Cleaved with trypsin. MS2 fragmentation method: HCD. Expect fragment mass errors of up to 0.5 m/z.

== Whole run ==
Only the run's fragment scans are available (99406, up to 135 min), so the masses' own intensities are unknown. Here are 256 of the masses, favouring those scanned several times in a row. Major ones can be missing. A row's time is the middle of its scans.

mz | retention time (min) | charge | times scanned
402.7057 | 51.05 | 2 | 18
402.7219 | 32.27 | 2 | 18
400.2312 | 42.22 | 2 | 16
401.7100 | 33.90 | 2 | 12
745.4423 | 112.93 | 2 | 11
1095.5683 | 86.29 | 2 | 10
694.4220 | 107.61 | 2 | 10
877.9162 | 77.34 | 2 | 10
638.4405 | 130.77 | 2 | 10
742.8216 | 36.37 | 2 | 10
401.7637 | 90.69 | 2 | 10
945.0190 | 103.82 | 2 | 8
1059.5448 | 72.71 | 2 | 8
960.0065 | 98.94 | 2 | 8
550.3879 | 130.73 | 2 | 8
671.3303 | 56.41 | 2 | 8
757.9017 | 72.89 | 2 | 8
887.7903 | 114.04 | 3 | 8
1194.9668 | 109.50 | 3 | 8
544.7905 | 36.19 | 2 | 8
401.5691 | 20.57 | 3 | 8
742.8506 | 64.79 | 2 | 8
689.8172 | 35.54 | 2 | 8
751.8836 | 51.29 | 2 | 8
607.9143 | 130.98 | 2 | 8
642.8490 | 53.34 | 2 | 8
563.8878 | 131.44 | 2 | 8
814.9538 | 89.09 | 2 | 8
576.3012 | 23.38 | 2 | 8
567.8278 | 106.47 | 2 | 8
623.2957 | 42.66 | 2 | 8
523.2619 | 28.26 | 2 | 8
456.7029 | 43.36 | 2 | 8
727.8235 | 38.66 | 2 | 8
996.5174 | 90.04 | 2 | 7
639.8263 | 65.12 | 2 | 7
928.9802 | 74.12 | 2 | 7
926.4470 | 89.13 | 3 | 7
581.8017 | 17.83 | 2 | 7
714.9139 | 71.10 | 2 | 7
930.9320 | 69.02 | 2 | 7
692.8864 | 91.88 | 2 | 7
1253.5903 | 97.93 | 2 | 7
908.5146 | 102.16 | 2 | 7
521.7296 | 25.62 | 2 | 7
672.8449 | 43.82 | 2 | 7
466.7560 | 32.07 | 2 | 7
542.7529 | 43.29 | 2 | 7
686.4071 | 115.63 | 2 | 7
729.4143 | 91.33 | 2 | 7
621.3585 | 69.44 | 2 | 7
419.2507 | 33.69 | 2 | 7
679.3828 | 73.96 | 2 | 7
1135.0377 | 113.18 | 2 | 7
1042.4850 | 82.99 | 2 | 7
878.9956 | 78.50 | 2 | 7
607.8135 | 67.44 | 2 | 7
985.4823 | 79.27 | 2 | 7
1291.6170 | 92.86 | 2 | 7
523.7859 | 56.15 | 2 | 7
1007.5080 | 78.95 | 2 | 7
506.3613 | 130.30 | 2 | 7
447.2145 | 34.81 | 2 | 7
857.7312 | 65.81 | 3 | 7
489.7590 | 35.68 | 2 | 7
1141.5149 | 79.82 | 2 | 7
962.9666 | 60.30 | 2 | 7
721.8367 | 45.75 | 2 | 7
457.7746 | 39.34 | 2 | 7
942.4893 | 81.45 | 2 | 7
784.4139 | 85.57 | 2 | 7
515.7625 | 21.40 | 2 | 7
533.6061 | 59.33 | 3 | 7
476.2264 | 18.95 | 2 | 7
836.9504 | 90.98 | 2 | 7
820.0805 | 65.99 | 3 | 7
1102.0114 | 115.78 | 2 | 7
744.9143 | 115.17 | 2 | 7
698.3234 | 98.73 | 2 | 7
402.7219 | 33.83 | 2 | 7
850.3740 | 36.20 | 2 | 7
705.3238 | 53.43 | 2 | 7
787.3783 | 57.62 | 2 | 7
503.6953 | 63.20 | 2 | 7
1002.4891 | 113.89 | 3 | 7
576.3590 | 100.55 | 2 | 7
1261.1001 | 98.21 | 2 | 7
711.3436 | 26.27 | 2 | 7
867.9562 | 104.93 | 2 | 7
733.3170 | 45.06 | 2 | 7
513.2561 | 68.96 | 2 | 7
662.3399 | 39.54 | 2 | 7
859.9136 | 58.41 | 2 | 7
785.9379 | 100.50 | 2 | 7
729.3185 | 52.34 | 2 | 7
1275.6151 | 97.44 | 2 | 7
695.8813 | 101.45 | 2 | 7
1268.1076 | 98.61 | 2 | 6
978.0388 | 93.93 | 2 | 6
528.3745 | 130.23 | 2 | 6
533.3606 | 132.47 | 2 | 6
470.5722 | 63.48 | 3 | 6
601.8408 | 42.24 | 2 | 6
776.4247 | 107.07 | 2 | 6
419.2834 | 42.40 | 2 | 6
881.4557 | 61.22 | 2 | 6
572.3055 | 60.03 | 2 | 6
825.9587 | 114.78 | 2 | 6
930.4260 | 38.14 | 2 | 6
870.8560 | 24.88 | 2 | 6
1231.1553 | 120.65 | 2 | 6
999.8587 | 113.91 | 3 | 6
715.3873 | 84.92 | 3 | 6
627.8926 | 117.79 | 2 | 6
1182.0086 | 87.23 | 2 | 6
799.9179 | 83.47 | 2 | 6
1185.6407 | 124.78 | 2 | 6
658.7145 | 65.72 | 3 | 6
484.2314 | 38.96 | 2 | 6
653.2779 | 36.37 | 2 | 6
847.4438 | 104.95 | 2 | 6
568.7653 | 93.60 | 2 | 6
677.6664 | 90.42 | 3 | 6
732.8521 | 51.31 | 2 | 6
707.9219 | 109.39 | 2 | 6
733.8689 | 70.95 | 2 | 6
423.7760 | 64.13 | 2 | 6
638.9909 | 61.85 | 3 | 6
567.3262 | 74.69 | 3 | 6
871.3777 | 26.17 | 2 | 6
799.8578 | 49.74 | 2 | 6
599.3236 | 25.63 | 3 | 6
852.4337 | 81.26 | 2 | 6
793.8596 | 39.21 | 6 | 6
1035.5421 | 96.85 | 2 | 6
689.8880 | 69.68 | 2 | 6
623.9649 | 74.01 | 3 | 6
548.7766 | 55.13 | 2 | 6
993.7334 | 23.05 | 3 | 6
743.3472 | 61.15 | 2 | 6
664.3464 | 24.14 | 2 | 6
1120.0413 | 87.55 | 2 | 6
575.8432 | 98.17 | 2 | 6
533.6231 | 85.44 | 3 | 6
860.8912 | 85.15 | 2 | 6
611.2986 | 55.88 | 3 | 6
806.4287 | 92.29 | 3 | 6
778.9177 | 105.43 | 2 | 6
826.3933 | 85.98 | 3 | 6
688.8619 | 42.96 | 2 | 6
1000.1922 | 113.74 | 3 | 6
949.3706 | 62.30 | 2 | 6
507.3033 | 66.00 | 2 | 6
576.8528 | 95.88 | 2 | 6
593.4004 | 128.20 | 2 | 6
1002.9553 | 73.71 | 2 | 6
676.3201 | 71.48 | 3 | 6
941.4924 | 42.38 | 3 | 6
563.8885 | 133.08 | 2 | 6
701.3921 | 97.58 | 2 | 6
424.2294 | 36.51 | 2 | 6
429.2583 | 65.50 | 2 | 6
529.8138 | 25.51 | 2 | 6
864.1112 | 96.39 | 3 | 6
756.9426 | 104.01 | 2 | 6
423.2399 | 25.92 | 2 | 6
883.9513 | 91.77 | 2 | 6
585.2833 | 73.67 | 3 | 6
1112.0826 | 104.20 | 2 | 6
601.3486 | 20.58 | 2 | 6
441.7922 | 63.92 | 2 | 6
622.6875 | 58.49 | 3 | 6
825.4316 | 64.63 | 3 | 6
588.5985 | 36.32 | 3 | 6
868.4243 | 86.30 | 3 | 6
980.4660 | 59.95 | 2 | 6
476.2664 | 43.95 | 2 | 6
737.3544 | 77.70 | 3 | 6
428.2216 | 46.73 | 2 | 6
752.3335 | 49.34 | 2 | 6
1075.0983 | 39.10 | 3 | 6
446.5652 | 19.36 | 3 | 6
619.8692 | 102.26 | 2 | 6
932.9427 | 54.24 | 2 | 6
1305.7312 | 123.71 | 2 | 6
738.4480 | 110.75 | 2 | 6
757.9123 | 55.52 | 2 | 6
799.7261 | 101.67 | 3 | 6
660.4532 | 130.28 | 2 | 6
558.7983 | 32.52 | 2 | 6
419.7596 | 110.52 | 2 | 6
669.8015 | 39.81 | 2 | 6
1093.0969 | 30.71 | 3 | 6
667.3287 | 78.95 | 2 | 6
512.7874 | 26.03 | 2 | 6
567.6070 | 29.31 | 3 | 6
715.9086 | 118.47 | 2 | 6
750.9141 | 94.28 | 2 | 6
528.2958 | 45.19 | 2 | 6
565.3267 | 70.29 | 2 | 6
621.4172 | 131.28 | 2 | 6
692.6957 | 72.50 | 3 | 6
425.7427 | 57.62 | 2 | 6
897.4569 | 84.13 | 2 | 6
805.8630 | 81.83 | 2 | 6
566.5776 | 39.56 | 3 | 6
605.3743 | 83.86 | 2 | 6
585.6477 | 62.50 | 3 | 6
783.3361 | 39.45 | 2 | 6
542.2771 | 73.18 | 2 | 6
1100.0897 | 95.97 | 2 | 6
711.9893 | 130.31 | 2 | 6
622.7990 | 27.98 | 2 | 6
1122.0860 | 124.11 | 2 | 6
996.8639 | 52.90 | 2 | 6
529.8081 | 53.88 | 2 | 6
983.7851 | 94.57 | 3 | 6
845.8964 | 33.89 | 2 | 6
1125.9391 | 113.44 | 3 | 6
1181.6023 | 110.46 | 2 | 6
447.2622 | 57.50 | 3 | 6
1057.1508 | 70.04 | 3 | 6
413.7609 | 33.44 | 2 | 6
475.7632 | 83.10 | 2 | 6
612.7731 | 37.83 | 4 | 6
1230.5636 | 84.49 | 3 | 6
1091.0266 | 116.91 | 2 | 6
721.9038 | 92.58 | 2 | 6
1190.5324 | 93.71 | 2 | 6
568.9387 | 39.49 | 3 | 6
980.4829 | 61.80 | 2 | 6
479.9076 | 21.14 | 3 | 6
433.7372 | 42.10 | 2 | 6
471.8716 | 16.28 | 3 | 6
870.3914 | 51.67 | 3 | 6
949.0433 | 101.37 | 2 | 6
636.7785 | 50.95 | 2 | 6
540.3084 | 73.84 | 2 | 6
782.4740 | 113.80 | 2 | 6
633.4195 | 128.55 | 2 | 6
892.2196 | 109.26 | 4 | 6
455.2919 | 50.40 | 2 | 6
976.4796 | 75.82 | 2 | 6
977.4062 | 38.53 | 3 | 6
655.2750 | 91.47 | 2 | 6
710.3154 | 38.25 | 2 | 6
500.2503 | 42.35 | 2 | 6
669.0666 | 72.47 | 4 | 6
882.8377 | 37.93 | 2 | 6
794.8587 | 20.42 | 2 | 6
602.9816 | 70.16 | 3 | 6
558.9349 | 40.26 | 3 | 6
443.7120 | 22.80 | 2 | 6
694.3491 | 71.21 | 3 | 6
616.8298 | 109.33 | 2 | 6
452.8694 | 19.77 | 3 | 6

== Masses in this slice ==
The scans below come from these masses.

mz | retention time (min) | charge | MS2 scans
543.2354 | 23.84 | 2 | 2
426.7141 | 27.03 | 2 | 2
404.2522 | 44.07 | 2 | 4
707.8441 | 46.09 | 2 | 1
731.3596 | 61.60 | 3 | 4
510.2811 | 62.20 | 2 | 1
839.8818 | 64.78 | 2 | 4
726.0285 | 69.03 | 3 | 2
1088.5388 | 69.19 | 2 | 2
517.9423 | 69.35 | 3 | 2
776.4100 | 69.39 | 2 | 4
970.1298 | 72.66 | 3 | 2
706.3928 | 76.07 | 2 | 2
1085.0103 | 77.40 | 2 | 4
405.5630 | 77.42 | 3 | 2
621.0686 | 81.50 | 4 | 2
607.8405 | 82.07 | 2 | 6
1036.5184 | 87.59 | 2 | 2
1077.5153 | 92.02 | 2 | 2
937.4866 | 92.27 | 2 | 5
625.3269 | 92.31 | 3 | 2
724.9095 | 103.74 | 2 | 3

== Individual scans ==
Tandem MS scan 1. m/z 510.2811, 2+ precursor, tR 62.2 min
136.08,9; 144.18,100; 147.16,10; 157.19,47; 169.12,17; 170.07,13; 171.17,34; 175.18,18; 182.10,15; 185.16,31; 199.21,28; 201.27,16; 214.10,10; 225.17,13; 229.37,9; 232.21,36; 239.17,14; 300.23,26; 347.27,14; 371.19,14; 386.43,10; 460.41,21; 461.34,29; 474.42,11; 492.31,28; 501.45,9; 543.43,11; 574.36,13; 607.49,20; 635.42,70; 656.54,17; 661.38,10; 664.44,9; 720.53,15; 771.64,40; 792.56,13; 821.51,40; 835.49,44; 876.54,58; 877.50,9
Fragment assignments:
- 175.18: y1 +R
- 347.27: y3 +TA
- 460.41: y4 +L
- 607.49: y5 +M[Oxidation]
- 720.53: y6 +L
- 835.49: y7 +D
- 185.16: b2 +AL
- 300.23: b3 +D
- 157.19: a2 or y1-H2O
- 501.45: precursor-H2O++
Match: ALDLM[Oxidation]LTAR, probability 0.99

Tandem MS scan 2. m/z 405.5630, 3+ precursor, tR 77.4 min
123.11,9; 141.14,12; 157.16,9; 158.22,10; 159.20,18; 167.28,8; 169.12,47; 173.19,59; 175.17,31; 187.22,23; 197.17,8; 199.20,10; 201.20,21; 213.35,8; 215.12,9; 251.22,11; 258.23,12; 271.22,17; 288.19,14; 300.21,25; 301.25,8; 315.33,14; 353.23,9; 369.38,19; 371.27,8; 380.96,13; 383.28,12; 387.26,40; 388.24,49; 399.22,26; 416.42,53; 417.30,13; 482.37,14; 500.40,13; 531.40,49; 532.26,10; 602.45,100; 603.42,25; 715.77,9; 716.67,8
Fragment assignments:
- 175.17: y1 +R
- 288.19: y2 +L
- 416.42: y3 +Q
- 531.40: y4 +D
- 602.45: y5 +A
- 201.20: b2 +TV
- 258.23: b3 +G
- 387.26: b4 +E
- 500.40: b5 +L
- 157.16: y1-H2O
- 271.22: y2-NH3
- 482.37: b5-H2O
- 173.19: a2
- 417.30: y3 13C
- 532.26: y4 13C
- 603.42: y5 13C
Match: TVGELLADQLR, probability 0.99

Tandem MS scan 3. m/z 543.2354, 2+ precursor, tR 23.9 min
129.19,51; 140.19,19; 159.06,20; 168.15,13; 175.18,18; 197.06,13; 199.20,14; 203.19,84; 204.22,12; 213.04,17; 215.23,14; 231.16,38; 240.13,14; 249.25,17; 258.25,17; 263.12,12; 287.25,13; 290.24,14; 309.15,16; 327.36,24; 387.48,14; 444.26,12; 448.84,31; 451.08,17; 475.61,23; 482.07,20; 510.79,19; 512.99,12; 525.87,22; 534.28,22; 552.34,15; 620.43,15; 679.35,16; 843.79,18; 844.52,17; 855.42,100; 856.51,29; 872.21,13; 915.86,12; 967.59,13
Fragment assignments:
- 552.34: y4
- 855.42: y7 +SSE
- 231.16: b2 +TE
- 129.19: y1-H2O
- 258.25: y2-H2O
- 213.04: b2-H2O
- 203.19: a2
- 290.24: a3
- 856.51: y7 13C
Match: TESSEFEEK, probability 0.85 or something unlisted, probability 0.15

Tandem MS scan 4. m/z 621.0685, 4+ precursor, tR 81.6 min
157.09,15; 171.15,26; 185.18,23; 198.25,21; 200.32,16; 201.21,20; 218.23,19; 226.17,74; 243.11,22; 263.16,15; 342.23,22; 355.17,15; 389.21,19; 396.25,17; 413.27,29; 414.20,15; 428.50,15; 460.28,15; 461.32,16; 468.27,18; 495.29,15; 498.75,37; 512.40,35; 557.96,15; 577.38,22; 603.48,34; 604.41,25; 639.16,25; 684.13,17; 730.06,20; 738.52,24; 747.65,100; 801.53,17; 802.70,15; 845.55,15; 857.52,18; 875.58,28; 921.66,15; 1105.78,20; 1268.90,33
Fragment assignments:
- 218.23: y2 +AK
- 355.17: y3 +H
- 468.27: y4 +L
- 921.66: y8
- 461.32: y8++
- 1105.78: y10 +AL
- 1268.90: y11 +Y
- 747.65: y13++ +PQ
- 498.75: y13+++
- 171.15: b2 +AV
- 413.27: b4 +NQ
- 512.40: b5 +V
- 875.58: b8 +FDT
- 200.32: y2-H2O
- 201.21: y2-NH3
- 738.52: y13-H2O++
- 845.55: y15-H2O++
- 396.25: b4-NH3
- 857.52: b8-H2O
Match: AVNQVFDTLPQYALDSNHLHAK, probability 0.99

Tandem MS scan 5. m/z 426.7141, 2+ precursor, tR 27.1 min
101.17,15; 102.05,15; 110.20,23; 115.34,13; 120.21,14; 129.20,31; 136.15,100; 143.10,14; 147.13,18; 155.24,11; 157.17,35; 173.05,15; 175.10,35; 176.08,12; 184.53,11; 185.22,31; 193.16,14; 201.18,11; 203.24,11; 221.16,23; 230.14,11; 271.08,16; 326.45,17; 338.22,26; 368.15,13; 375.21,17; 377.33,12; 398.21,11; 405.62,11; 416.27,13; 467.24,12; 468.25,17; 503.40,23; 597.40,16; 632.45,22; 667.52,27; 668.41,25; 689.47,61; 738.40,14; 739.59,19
Fragment assignments:
- 175.10: y1 +R
- 375.21: y3 +LS
- 503.40: y4 +Q
- 632.45: y5 +E
- 689.47: y6 +G
- 221.16: b2 +YG
- 157.17: y1-H2O
- 203.24: b2-H2O
- 193.16: a2
Match: YGEQLSR, probability 0.98

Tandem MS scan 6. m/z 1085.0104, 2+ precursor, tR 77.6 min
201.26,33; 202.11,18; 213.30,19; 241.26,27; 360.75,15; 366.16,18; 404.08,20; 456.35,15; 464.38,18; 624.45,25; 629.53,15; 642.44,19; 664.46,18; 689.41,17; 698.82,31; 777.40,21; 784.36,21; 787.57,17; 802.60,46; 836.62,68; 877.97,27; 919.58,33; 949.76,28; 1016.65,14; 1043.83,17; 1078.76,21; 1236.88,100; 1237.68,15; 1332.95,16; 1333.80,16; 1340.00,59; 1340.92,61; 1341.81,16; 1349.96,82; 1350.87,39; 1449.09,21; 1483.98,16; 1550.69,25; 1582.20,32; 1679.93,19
Fragment assignments:
- 624.45: y6
- 836.62: y8 +PD
- 949.76: y9 +L
- 1078.76: y10 +E
- 1236.88: y12 +TG
- 1349.96: y13 +L
- 1449.09: y14 +V
- 1333.80: b13
- 1332.95: y13-NH3
- 241.26: b2-NH3
- 456.35: b5-NH3
- 802.60: b8-H2O
- 1016.65: b10-H2O
- 1237.68: y12 13C
- 1350.87: y13 13C
Match: EQGSAM[Oxidation]TVLTGELPDATGYGR, probability 0.90

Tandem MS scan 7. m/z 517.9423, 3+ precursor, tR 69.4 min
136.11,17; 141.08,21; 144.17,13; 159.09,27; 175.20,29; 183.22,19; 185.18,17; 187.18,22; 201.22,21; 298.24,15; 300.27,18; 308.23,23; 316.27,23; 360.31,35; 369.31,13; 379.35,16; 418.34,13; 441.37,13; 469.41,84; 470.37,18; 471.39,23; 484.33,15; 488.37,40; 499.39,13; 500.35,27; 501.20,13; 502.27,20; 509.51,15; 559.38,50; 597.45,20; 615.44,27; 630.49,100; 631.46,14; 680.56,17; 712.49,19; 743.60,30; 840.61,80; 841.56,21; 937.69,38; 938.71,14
Fragment assignments:
- 175.20: y1 +R
- 360.31: y3 +GQ
- 488.37: y4 +Q
- 559.38: y5 +A
- 630.49: y6 +A
- 743.60: y7 +I
- 840.61: y8 +P
- 937.69: y9 +P
- 469.41: y9++
- 187.18: b2 +AD
- 300.27: b3 +L
- 502.27: b5 +SD
- 615.44: b6 +L
- 712.49: b7 +P
- 369.31: b4-H2O
- 484.33: b5-H2O
- 680.56: b14-H2O++
- 159.09: a2
- 631.46: y6 13C
- 841.56: y8 13C
- 938.71: y9 13C
Match: ADLSDLPPIAAQGQR, probability 0.99

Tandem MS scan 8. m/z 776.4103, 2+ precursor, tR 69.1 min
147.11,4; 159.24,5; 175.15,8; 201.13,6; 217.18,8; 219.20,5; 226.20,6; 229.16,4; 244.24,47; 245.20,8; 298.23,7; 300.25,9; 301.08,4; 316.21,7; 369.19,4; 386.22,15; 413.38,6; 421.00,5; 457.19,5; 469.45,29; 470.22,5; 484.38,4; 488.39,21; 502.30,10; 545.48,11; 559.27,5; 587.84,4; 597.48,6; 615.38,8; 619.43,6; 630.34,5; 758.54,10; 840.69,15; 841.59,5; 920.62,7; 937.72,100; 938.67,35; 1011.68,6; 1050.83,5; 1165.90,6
The same neutral mass as scan 7, at another charge and at about the same time. Recurring here: scan 7's b6, y1, y4, y5, y6, y8, y9 and y9++.
Fragment assignments:
- 175.15: y1 +R
- 488.39: y4 +QGQ
- 559.27: y5 +A
- 630.34: y6 +A
- 840.69: y8 +PI
- 421.00: y8++
- 937.72: y9 +P
- 469.45: y9++
- 1050.83: y10 +L
- 300.25: b3 +ADL
- 502.30: b5 +SD
- 615.38: b6 +L
- 920.62: y9-NH3
- 369.19: b4-H2O
- 484.38: b5-H2O
- 597.48: b6-H2O
- 159.24: a2
- 841.59: y8 13C
- 938.67: y9 13C
Match: ADLSDLPPIAAQGQR, probability 0.99

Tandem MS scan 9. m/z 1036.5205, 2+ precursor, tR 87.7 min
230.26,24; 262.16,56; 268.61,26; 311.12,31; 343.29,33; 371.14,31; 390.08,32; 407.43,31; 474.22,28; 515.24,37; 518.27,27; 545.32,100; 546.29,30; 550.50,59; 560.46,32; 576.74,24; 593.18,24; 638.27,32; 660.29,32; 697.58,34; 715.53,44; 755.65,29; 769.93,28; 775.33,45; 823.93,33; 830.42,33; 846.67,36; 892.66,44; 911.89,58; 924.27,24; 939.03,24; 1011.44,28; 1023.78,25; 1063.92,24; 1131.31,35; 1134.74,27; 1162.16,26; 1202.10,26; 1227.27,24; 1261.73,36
Fragment assignments:
- 545.32: y5
- 660.29: y6 +D
- 775.33: y7 +D
- 593.18: y11++
- 262.16: b2 +NM[Oxidation]
- 390.08: b3 +Q
- 546.29: y5 13C
Match: NM[Oxidation]QPGETLLIIADDPATTR, probability 0.90

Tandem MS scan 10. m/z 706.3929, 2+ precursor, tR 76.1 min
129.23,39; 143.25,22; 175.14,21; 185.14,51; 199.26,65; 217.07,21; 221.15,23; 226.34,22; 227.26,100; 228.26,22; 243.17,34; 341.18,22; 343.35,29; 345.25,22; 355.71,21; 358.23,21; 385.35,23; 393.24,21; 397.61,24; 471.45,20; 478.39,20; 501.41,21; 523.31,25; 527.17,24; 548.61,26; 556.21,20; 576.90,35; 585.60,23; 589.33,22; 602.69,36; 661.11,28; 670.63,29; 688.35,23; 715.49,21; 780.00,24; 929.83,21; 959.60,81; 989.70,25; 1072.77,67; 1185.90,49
Fragment assignments:
- 175.14: y1 +R
- 715.49: y6
- 358.23: y6++
- 959.60: y8 +ED
- 1072.77: y9 +I
- 1185.90: y10 +L
- 227.26: b2 +IL
- 471.45: y8-H2O++
- 199.26: a2
Match: ILLIEDNPDITR, probability 0.90

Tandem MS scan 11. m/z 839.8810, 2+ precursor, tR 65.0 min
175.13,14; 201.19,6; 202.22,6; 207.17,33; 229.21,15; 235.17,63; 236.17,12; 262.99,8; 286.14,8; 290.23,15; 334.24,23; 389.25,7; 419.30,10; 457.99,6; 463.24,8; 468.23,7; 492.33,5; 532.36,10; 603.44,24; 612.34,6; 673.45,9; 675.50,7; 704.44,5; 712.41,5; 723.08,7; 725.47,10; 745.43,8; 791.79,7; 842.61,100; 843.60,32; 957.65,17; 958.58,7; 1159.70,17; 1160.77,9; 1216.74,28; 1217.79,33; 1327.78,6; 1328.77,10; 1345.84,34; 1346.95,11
Fragment assignments:
- 175.13: y1 +R
- 290.23: y2 +D
- 419.30: y3 +E
- 532.36: y4 +L
- 603.44: y5 +A
- 745.43: y7 +AA
- 842.61: y8 +P
- 957.65: y9 +D
- 1159.70: y11 +SD
- 1216.74: y12 +G
- 1345.84: y13 +E
- 673.45: y13++
- 723.08: y14++ +V
- 235.17: b2 +AY
- 334.24: b3 +V
- 463.24: b4 +E
- 1327.78: y13-H2O
- 1328.77: y13-NH3
- 704.44: b7-H2O
- 207.17: a2
- 492.33: a5
- 843.60: y8 13C
- 958.58: y9 13C
- 1160.77: y11 13C
- 1346.95: y13 13C
Match: AYVEGSDDPAAALEDR, probability 0.99

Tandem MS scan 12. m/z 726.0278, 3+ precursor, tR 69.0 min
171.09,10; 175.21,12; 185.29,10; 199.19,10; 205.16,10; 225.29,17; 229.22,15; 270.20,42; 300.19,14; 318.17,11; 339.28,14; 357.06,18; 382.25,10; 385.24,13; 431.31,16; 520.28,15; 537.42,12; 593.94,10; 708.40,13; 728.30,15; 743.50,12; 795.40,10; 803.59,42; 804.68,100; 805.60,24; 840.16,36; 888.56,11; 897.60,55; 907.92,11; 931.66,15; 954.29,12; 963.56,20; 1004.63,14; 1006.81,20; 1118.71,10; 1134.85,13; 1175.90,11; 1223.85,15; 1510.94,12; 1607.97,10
Fragment assignments:
- 175.21: y1 +R
- 803.59: y7
- 931.66: y8 +K
- 1223.85: y10 +YE
- 1510.94: y13 +GDD
- 1607.97: y14 +P
- 804.68: y14++
- 840.16: y15++ +A
- 897.60: y16++ +D
- 954.29: y17++ +I
- 171.09: b2 +LG
- 270.20: b3 +V
- 229.22: y2-NH3
- 888.56: y16-H2O++
Match: LGVIDAPGDDYEKGQMQLAR, probability 0.99

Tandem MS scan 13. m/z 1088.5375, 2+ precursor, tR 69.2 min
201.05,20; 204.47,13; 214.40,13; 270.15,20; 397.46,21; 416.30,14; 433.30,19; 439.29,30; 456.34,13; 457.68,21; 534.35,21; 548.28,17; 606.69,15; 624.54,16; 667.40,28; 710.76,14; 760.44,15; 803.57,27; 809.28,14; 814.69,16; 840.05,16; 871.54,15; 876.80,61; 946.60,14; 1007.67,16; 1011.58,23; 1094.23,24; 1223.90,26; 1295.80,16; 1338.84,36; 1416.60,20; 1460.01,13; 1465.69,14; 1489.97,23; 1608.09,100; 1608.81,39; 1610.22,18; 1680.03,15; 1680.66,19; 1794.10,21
Same neutral mass as scan 12, in a different charge state and at about the same time. Shared peaks include scan 12's b3, y7, y10, y14 and y15++.
Fragment assignments:
- 803.57: y7
- 1223.90: y10 +YEK
- 1338.84: y11 +D
- 1608.09: y14 +PGD
- 840.05: y15++ +A
- 1794.10: y16 +D
- 270.15: b3 +LGV
Match: LGVIDAPGDDYEKGQMQLAR, probability 0.90

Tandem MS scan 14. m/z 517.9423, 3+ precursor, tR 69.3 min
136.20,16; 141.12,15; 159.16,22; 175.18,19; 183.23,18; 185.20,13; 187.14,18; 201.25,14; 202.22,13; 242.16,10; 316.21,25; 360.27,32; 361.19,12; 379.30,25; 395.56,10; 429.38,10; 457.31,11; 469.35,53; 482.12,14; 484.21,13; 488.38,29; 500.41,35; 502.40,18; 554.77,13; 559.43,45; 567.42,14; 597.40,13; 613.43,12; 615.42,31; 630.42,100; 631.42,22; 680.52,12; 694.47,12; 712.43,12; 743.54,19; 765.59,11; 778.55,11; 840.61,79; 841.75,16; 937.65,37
Same precursor as scan 7 and at about the same time. The peaks in common include that scan's y3, y4, y5, y6, y7, y8, y9 and y9++.
Fragment assignments:
- 175.18: y1 +R
- 360.27: y3 +GQ
- 488.38: y4 +Q
- 559.43: y5 +A
- 630.42: y6 +A
- 743.54: y7 +I
- 840.61: y8 +P
- 937.65: y9 +P
- 469.35: y9++
- 187.14: b2 +AD
- 502.40: b5 +LSD
- 615.42: b6 +L
- 712.43: b7 +P
- 613.43: y6-NH3
- 694.47: b7-H2O
- 680.52: b14-H2O++
- 159.16: a2
- 631.42: y6 13C
- 841.75: y8 13C
Match: ADLSDLPPIAAQGQR, probability 0.99

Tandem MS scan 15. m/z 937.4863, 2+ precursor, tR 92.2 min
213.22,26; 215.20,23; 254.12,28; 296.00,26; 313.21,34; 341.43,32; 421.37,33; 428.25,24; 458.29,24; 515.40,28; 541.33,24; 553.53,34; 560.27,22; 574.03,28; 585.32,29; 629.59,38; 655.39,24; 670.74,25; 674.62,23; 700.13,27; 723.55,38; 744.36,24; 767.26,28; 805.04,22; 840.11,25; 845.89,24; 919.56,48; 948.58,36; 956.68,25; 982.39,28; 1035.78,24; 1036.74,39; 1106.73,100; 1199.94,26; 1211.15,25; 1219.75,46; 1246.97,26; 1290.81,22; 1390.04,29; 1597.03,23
Fragment assignments:
- 629.59: y5
- 948.58: y8 +ATF
- 1035.78: y9 +S
- 1106.73: y10 +A
- 1219.75: y11 +L
- 1290.81: y12 +A
- 1390.04: y13 +V
- 655.39: b7
- 515.40: y4-NH3
Match: GGEIQVALASATFPEEVR, probability 0.90

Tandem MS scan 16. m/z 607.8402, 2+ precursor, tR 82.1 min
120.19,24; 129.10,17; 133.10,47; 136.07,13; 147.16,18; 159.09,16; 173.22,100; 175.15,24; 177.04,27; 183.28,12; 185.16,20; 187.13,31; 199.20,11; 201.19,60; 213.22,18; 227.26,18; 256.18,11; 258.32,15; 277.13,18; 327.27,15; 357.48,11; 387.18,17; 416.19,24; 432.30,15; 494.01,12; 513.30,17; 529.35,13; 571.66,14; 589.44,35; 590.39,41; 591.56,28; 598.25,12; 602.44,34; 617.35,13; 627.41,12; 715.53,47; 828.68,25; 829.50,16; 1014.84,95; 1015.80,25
Same neutral mass as scan 2, at another charge, but 5 min later. Shared peaks include that scan's b2, b3, b4, y1, y3 and y5.
Fragment assignments:
- 175.15: y1 +R
- 416.19: y3 +QL
- 602.44: y5 +AD
- 715.53: y6 +L
- 828.68: y7 +L
- 1014.84: y9 +GE
- 201.19: b2 +TV
- 258.32: b3 +G
- 387.18: b4 +E
- 513.30: y4-H2O
- 183.28: b2-H2O
- 173.22: a2
- 829.50: y7 13C
- 1015.80: y9 13C
Match: TVGELLADQLR, probability 0.99

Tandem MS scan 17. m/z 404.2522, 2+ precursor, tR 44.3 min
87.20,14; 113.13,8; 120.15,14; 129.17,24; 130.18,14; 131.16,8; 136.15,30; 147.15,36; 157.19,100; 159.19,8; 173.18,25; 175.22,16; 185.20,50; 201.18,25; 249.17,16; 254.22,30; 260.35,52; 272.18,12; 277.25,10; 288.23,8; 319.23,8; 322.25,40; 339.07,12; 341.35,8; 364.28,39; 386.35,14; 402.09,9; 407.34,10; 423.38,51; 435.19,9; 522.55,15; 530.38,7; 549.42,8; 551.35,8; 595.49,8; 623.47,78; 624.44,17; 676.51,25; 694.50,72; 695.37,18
Fragment assignments:
- 147.15: y1 +K
- 260.35: y2 +L
- 423.38: y3 +Y
- 522.55: y4 +V
- 623.47: y5 +T
- 694.50: y6 +A
- 185.20: b2 +LA
- 129.17: y1-H2O
- 676.51: y6-H2O
- 530.38: b5-H2O
- 157.19: a2
- 136.15: Y immonium
- 624.44: y5 13C
- 695.37: y6 13C
Match: LATVYLK, probability 0.99

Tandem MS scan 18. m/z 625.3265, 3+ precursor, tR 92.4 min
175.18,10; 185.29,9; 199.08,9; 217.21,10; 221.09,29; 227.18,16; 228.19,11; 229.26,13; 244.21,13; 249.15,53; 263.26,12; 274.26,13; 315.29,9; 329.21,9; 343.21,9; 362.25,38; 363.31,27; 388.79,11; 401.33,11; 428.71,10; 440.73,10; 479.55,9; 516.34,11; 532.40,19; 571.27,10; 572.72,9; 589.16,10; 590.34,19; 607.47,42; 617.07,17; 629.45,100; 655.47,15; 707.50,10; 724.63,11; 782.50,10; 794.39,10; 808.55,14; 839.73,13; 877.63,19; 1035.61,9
Same neutral mass as scan 15, at another charge and at about the same time. Recurring here: scan 15's b7, y5 and y9.
Fragment assignments:
- 175.18: y1 +R
- 274.26: y2 +V
- 532.40: y4 +EE
- 629.45: y5 +P
- 315.29: y5++
- 388.79: y6++ +F
- 877.63: y7 +T
- 1035.61: y9 +SA
- 244.21: b3 +GGE
- 655.47: b7
Match: GGEIQVALASATFPEEVR, probability 0.99

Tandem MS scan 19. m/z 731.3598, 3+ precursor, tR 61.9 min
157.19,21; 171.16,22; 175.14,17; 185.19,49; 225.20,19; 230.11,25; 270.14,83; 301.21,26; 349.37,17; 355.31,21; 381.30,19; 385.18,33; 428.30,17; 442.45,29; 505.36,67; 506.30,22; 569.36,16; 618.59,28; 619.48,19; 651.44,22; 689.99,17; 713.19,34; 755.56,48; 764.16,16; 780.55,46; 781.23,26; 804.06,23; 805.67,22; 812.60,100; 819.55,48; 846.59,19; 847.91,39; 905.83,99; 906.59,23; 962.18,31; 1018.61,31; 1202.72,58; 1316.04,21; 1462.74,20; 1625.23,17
Relative to scan 12, this peptide measures about 16.00 Da heavier. Recurring here: that scan's b2, b3 and y1. Shifted by that mass, divided by the ion's charge: that scan's y7 to 819.55, y14++ to 812.60, y15++ to 847.91, y16++ to 905.83, y17++ to 962.18.
Fragment assignments:
- 175.14: y1 +R
- 819.55: y7
- 764.16: y13++
- 812.60: y14++ +P
- 847.91: y15++ +A
- 905.83: y16++ +D
- 962.18: y17++ +I
- 171.16: b2 +LG
- 270.14: b3 +V
- 569.36: b6 +IDA
- 157.19: y1-H2O
- 355.31: a4
Match: LGVIDAPGDDYEKGQM[Oxidation]QLAR, probability 0.90

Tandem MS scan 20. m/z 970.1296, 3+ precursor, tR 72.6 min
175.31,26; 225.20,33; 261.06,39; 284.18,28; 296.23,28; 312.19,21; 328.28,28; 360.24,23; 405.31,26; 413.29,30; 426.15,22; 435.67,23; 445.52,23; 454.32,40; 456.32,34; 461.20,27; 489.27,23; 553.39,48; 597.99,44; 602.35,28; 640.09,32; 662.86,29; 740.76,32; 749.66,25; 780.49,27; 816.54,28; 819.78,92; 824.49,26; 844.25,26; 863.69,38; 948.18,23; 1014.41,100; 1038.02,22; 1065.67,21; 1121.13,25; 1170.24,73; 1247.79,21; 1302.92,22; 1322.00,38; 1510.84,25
Fragment assignments:
- 454.32: y4
- 284.18: y5++ +I
- 863.69: y8 +AKP
- 819.78: y15++
- 1014.41: y18++ +PYE
- 1121.13: y20++ +VD
- 780.49: y21+++ +P
- 456.32: b5
- 553.39: b6-NH3
Match: GAVDLNPVDPYEPNDTM[Oxidation]AEAKPISYGK as its M+1 isotope, probability 0.85 or something unlisted, probability 0.15

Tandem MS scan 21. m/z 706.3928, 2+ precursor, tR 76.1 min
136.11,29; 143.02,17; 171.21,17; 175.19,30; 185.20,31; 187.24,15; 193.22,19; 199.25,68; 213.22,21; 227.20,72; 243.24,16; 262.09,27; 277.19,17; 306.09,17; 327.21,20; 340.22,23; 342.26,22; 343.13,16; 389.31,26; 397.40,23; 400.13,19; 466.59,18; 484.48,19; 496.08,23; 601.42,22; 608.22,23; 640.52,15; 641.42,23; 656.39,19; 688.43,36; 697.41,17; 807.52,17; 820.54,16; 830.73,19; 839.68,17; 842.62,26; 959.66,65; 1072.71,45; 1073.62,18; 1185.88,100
Same precursor as scan 10 and at about the same time. Shared peaks include that scan's b2, y1, y8, y9 and y10.
Fragment assignments:
- 175.19: y1 +R
- 389.31: y3 +IT
- 601.42: y5 +PD
- 959.66: y8 +EDN
- 1072.71: y9 +I
- 1185.88: y10 +L
- 227.20: b2 +IL
- 340.22: b3 +L
- 199.25: a2
- 1073.62: y9 13C
Match: ILLIEDNPDITR, probability 0.99

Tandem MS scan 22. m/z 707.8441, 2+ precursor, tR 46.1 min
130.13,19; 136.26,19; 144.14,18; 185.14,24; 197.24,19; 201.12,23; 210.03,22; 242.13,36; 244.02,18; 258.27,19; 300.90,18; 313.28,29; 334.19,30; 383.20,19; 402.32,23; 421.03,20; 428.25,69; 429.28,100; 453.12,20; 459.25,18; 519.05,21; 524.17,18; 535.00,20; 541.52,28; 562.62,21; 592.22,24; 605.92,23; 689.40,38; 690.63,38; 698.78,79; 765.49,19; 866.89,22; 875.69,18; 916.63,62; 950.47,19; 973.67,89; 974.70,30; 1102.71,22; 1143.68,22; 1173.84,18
Fragment assignments:
- 562.62: y4
- 916.63: y8
- 973.67: y9 +G
- 1102.71: y10 +E
- 1173.84: y11 +A
- 242.13: b3 +GAI
- 313.28: b4 +A
- 698.78: precursor-H2O++
- 974.70: y9 13C
Match: GAIAEGPSGIEEER, probability 0.90

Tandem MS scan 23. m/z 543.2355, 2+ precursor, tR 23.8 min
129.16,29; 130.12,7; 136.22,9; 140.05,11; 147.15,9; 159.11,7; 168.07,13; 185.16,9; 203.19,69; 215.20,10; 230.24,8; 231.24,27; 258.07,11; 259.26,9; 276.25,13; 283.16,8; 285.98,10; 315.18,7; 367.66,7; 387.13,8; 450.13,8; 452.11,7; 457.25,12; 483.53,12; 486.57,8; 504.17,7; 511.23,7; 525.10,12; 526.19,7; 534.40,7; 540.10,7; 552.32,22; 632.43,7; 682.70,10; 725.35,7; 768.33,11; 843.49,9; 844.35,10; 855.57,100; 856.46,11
Same precursor as scan 3 and at about the same time. Recurring here: that scan's b2, y4 and y7.
Fragment assignments:
- 147.15: y1 +K
- 276.25: y2 +E
- 552.32: y4 +FE
- 768.33: y6 +SE
- 855.57: y7 +S
- 231.24: b2 +TE
- 129.16: y1-H2O
- 203.19: a2
- 856.46: y7 13C
Match: TESSEFEEK, probability 0.99

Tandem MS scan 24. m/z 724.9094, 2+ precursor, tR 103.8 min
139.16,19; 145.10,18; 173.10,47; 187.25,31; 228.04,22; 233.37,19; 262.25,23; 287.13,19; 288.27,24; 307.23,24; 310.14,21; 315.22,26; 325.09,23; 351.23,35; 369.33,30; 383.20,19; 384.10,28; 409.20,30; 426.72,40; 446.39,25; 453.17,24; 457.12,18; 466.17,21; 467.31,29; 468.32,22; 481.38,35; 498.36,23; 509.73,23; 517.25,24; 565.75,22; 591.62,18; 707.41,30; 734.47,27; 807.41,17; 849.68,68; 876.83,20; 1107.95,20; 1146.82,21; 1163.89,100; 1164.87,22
Fragment assignments:
- 288.27: y2 +LR
- 734.47: y6
- 849.68: y7 +D
- 1163.89: y11
- 173.10: b2 +TA
- 369.33: y3-H2O
- 325.09: b4-H2O
- 145.10: a2
- 315.22: a4
- 1164.87: y11 13C
Match: TAIGGSLDSFLVLR, probability 0.90

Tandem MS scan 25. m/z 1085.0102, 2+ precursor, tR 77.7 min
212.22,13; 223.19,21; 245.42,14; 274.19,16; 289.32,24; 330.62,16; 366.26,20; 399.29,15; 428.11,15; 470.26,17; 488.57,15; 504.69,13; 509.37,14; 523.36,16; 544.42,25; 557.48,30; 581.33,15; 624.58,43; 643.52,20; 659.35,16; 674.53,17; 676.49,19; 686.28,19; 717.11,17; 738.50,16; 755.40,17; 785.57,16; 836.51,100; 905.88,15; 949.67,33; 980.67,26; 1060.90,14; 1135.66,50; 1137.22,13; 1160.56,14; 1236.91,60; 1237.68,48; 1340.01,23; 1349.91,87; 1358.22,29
The same precursor as scan 6 and at about the same time. Shared peaks include that scan's y6, y8, y9, y12 and y13.
Fragment assignments:
- 624.58: y6
- 836.51: y8 +PD
- 949.67: y9 +L
- 1135.66: y11 +GE
- 1236.91: y12 +T
- 1349.91: y13 +L
Match: EQGSAM[Oxidation]TVLTGELPDATGYGR, probability 0.90

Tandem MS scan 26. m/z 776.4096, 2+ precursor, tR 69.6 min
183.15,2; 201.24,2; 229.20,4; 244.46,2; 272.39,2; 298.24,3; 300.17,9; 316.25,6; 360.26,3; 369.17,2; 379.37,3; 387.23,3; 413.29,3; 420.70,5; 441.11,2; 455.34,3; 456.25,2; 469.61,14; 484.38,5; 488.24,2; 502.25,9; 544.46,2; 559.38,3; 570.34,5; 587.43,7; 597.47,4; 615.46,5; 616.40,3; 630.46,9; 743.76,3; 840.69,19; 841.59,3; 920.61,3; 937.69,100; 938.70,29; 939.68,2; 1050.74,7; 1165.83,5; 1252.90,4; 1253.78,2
The same neutral mass as scan 7, in a different charge state and at about the same time. Shared peaks include scan 7's b6, y3, y4, y5, y6, y8, y9 and y9++.
Fragment assignments:
- 360.26: y3 +GQR
- 488.24: y4 +Q
- 559.38: y5 +A
- 630.46: y6 +A
- 840.69: y8 +PI
- 937.69: y9 +P
- 469.61: y9++
- 1050.74: y10 +L
- 1165.83: y11 +D
- 1252.90: y12 +S
- 300.17: b3 +ADL
- 387.23: b4 +S
- 502.25: b5 +D
- 615.46: b6 +L
- 920.61: y9-NH3
- 369.17: b4-H2O
- 484.38: b5-H2O
- 597.47: b6-H2O
- 587.43: a6
- 841.59: y8 13C
- 938.70: y9 13C
- 1253.78: y12 13C
Match: ADLSDLPPIAAQGQR, probability 0.99

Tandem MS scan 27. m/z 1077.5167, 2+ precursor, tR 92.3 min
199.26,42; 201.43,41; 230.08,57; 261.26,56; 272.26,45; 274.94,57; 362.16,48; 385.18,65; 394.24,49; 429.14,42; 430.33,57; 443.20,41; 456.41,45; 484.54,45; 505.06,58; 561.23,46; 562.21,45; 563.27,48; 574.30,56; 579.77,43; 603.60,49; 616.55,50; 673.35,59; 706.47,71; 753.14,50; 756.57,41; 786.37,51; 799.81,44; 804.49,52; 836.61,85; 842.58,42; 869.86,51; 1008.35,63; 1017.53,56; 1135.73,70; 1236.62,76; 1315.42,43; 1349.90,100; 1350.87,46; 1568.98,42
Fragment assignments:
- 836.61: y8
- 1135.73: y11 +GEL
- 1236.62: y12 +T
- 1349.90: y13 +L
- 804.49: b8
- 456.41: b5-NH3
- 230.08: a2
- 1350.87: y13 13C
Match: EQGSAMTVLTGELPDATGYGR as its M+1 isotope, probability 0.60 or something unlisted, probability 0.40

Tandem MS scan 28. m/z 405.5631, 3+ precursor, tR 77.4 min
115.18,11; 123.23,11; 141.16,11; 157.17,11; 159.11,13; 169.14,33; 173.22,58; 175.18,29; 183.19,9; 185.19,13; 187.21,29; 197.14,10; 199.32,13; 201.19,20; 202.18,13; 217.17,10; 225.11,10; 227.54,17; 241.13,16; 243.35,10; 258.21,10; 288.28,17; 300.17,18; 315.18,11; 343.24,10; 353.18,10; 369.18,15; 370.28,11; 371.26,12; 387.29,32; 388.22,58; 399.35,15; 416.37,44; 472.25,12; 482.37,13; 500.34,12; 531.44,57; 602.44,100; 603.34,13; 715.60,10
The same precursor as scan 2 and at about the same time. The peaks in common include that scan's b3, b4, b5, y1, y2, y3, y4 and y5.
Fragment assignments:
- 175.18: y1 +R
- 288.28: y2 +L
- 416.37: y3 +Q
- 531.44: y4 +D
- 602.44: y5 +A
- 715.60: y6 +L
- 201.19: b2 +TV
- 258.21: b3 +G
- 387.29: b4 +E
- 500.34: b5 +L
- 157.17: y1-H2O
- 399.35: y3-NH3
- 183.19: b2-H2O
- 482.37: b5-H2O
- 173.22: a2
- 603.34: y5 13C
Match: TVGELLADQLR, probability 0.99

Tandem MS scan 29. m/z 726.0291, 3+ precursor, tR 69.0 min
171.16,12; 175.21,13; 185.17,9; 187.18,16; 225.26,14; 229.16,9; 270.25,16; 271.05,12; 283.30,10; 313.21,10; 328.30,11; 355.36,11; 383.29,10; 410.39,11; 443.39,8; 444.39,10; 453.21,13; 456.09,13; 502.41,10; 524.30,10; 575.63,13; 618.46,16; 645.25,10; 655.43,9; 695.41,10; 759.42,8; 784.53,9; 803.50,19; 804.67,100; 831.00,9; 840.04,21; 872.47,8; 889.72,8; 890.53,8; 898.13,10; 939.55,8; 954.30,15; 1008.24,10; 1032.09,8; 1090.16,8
Same precursor as scan 12 and at about the same time. Shared peaks include that scan's b2, b3, y1, y7, y14++, y15++ and y17++.
Fragment assignments:
- 175.21: y1 +R
- 618.46: y5
- 803.50: y7 +GQ
- 804.67: y14++
- 840.04: y15++ +A
- 954.30: y17++ +ID
- 1032.09: y19++ +GV
- 171.16: b2 +LG
- 270.25: b3 +V
- 383.29: b4 +I
- 229.16: y2-NH3
- 831.00: y15-H2O++
- 355.36: a4
Match: LGVIDAPGDDYEKGQMQLAR, probability 0.90

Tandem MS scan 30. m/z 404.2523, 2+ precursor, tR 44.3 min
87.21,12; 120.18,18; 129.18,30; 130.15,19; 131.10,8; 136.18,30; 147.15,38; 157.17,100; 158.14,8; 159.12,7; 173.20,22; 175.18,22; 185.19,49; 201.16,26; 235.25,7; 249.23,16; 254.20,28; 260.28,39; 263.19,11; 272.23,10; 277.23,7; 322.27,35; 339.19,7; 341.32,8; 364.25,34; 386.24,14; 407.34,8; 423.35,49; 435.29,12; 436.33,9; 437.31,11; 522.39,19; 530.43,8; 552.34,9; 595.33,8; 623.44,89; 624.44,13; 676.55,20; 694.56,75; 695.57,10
The same precursor as scan 17 and at about the same time. Recurring here: scan 17's b2, y1, y2, y3, y4, y5 and y6.
Fragment assignments:
- 147.15: y1 +K
- 260.28: y2 +L
- 423.35: y3 +Y
- 522.39: y4 +V
- 623.44: y5 +T
- 694.56: y6 +A
- 185.19: b2 +LA
- 129.18: y1-H2O
- 530.43: b5-H2O
- 157.17: a2
- 136.18: Y immonium
- 624.44: y5 13C
- 695.57: y6 13C
Match: LATVYLK, probability 0.99

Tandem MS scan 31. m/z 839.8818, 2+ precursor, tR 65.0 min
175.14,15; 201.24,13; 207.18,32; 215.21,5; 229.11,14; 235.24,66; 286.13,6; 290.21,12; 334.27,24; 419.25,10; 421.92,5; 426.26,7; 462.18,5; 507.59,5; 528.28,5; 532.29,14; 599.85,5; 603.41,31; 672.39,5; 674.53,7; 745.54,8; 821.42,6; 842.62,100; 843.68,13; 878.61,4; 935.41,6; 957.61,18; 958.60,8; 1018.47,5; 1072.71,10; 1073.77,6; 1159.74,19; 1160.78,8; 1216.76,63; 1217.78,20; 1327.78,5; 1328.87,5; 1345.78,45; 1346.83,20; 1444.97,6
The same precursor as scan 11 and at about the same time. The peaks in common include scan 11's y4, y5, y7, y8, y9, y11, y12 and y13.
Fragment assignments:
- 175.14: y1 +R
- 290.21: y2 +D
- 419.25: y3 +E
- 532.29: y4 +L
- 603.41: y5 +A
- 674.53: y6 +A
- 745.54: y7 +A
- 842.62: y8 +P
- 421.92: y8++
- 957.61: y9 +D
- 1072.71: y10 +D
- 1159.74: y11 +S
- 1216.76: y12 +G
- 1345.78: y13 +E
- 1444.97: y14 +V
- 235.24: b2 +AY
- 334.27: b3 +V
- 599.85: y12-H2O++
- 1327.78: y13-H2O
- 1328.87: y13-NH3
- 207.18: a2
- 843.68: y8 13C
- 958.60: y9 13C
- 1073.77: y10 13C
- 1160.78: y11 13C
- 1217.78: y12 13C
- 1346.83: y13 13C
Match: AYVEGSDDPAAALEDR, probability 0.99

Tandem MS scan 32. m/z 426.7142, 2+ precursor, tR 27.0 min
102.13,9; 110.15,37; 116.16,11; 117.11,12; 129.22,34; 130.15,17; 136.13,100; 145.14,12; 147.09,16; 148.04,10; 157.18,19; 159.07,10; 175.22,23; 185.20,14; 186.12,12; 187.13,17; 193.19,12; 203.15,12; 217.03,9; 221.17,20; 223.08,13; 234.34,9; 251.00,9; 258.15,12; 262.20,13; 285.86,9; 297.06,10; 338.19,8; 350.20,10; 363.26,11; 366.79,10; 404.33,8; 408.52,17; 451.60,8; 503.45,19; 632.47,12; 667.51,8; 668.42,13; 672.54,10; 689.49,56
Same precursor as scan 5 and at about the same time. The peaks in common include that scan's b2, y1, y4, y5 and y6.
Fragment assignments:
- 175.22: y1 +R
- 262.20: y2 +S
- 503.45: y4 +QL
- 632.47: y5 +E
- 689.49: y6 +G
- 221.17: b2 +YG
- 350.20: b3 +E
- 157.18: y1-H2O
- 203.15: b2-H2O
- 193.19: a2
Match: YGEQLSR, probability 0.98

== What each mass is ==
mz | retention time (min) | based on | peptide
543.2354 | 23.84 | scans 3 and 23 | TESSEFEEK
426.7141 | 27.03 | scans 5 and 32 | YGEQLSR
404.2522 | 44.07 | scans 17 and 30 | LATVYLK
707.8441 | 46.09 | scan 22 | GAIAEGPSGIEEER
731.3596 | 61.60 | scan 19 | LGVIDAPGDDYEKGQM[Oxidation]QLAR
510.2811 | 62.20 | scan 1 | ALDLM[Oxidation]LTAR
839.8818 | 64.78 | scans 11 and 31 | AYVEGSDDPAAALEDR
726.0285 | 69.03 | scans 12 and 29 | LGVIDAPGDDYEKGQMQLAR
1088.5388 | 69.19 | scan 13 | LGVIDAPGDDYEKGQMQLAR
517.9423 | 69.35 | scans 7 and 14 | ADLSDLPPIAAQGQR
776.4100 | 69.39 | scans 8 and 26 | ADLSDLPPIAAQGQR
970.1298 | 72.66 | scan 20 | GAVDLNPVDPYEPNDTM[Oxidation]AEAKPISYGK as its M+1 isotope
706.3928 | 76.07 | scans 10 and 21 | ILLIEDNPDITR
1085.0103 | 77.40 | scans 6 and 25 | EQGSAM[Oxidation]TVLTGELPDATGYGR
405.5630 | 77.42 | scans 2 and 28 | TVGELLADQLR
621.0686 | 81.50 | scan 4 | AVNQVFDTLPQYALDSNHLHAK
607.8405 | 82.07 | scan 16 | TVGELLADQLR
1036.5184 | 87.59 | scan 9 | NM[Oxidation]QPGETLLIIADDPATTR
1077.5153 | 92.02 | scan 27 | EQGSAMTVLTGELPDATGYGR as its M+1 isotope (uncertain)
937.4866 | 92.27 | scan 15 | GGEIQVALASATFPEEVR
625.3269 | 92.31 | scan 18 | GGEIQVALASATFPEEVR
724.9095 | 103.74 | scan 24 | TAIGGSLDSFLVLR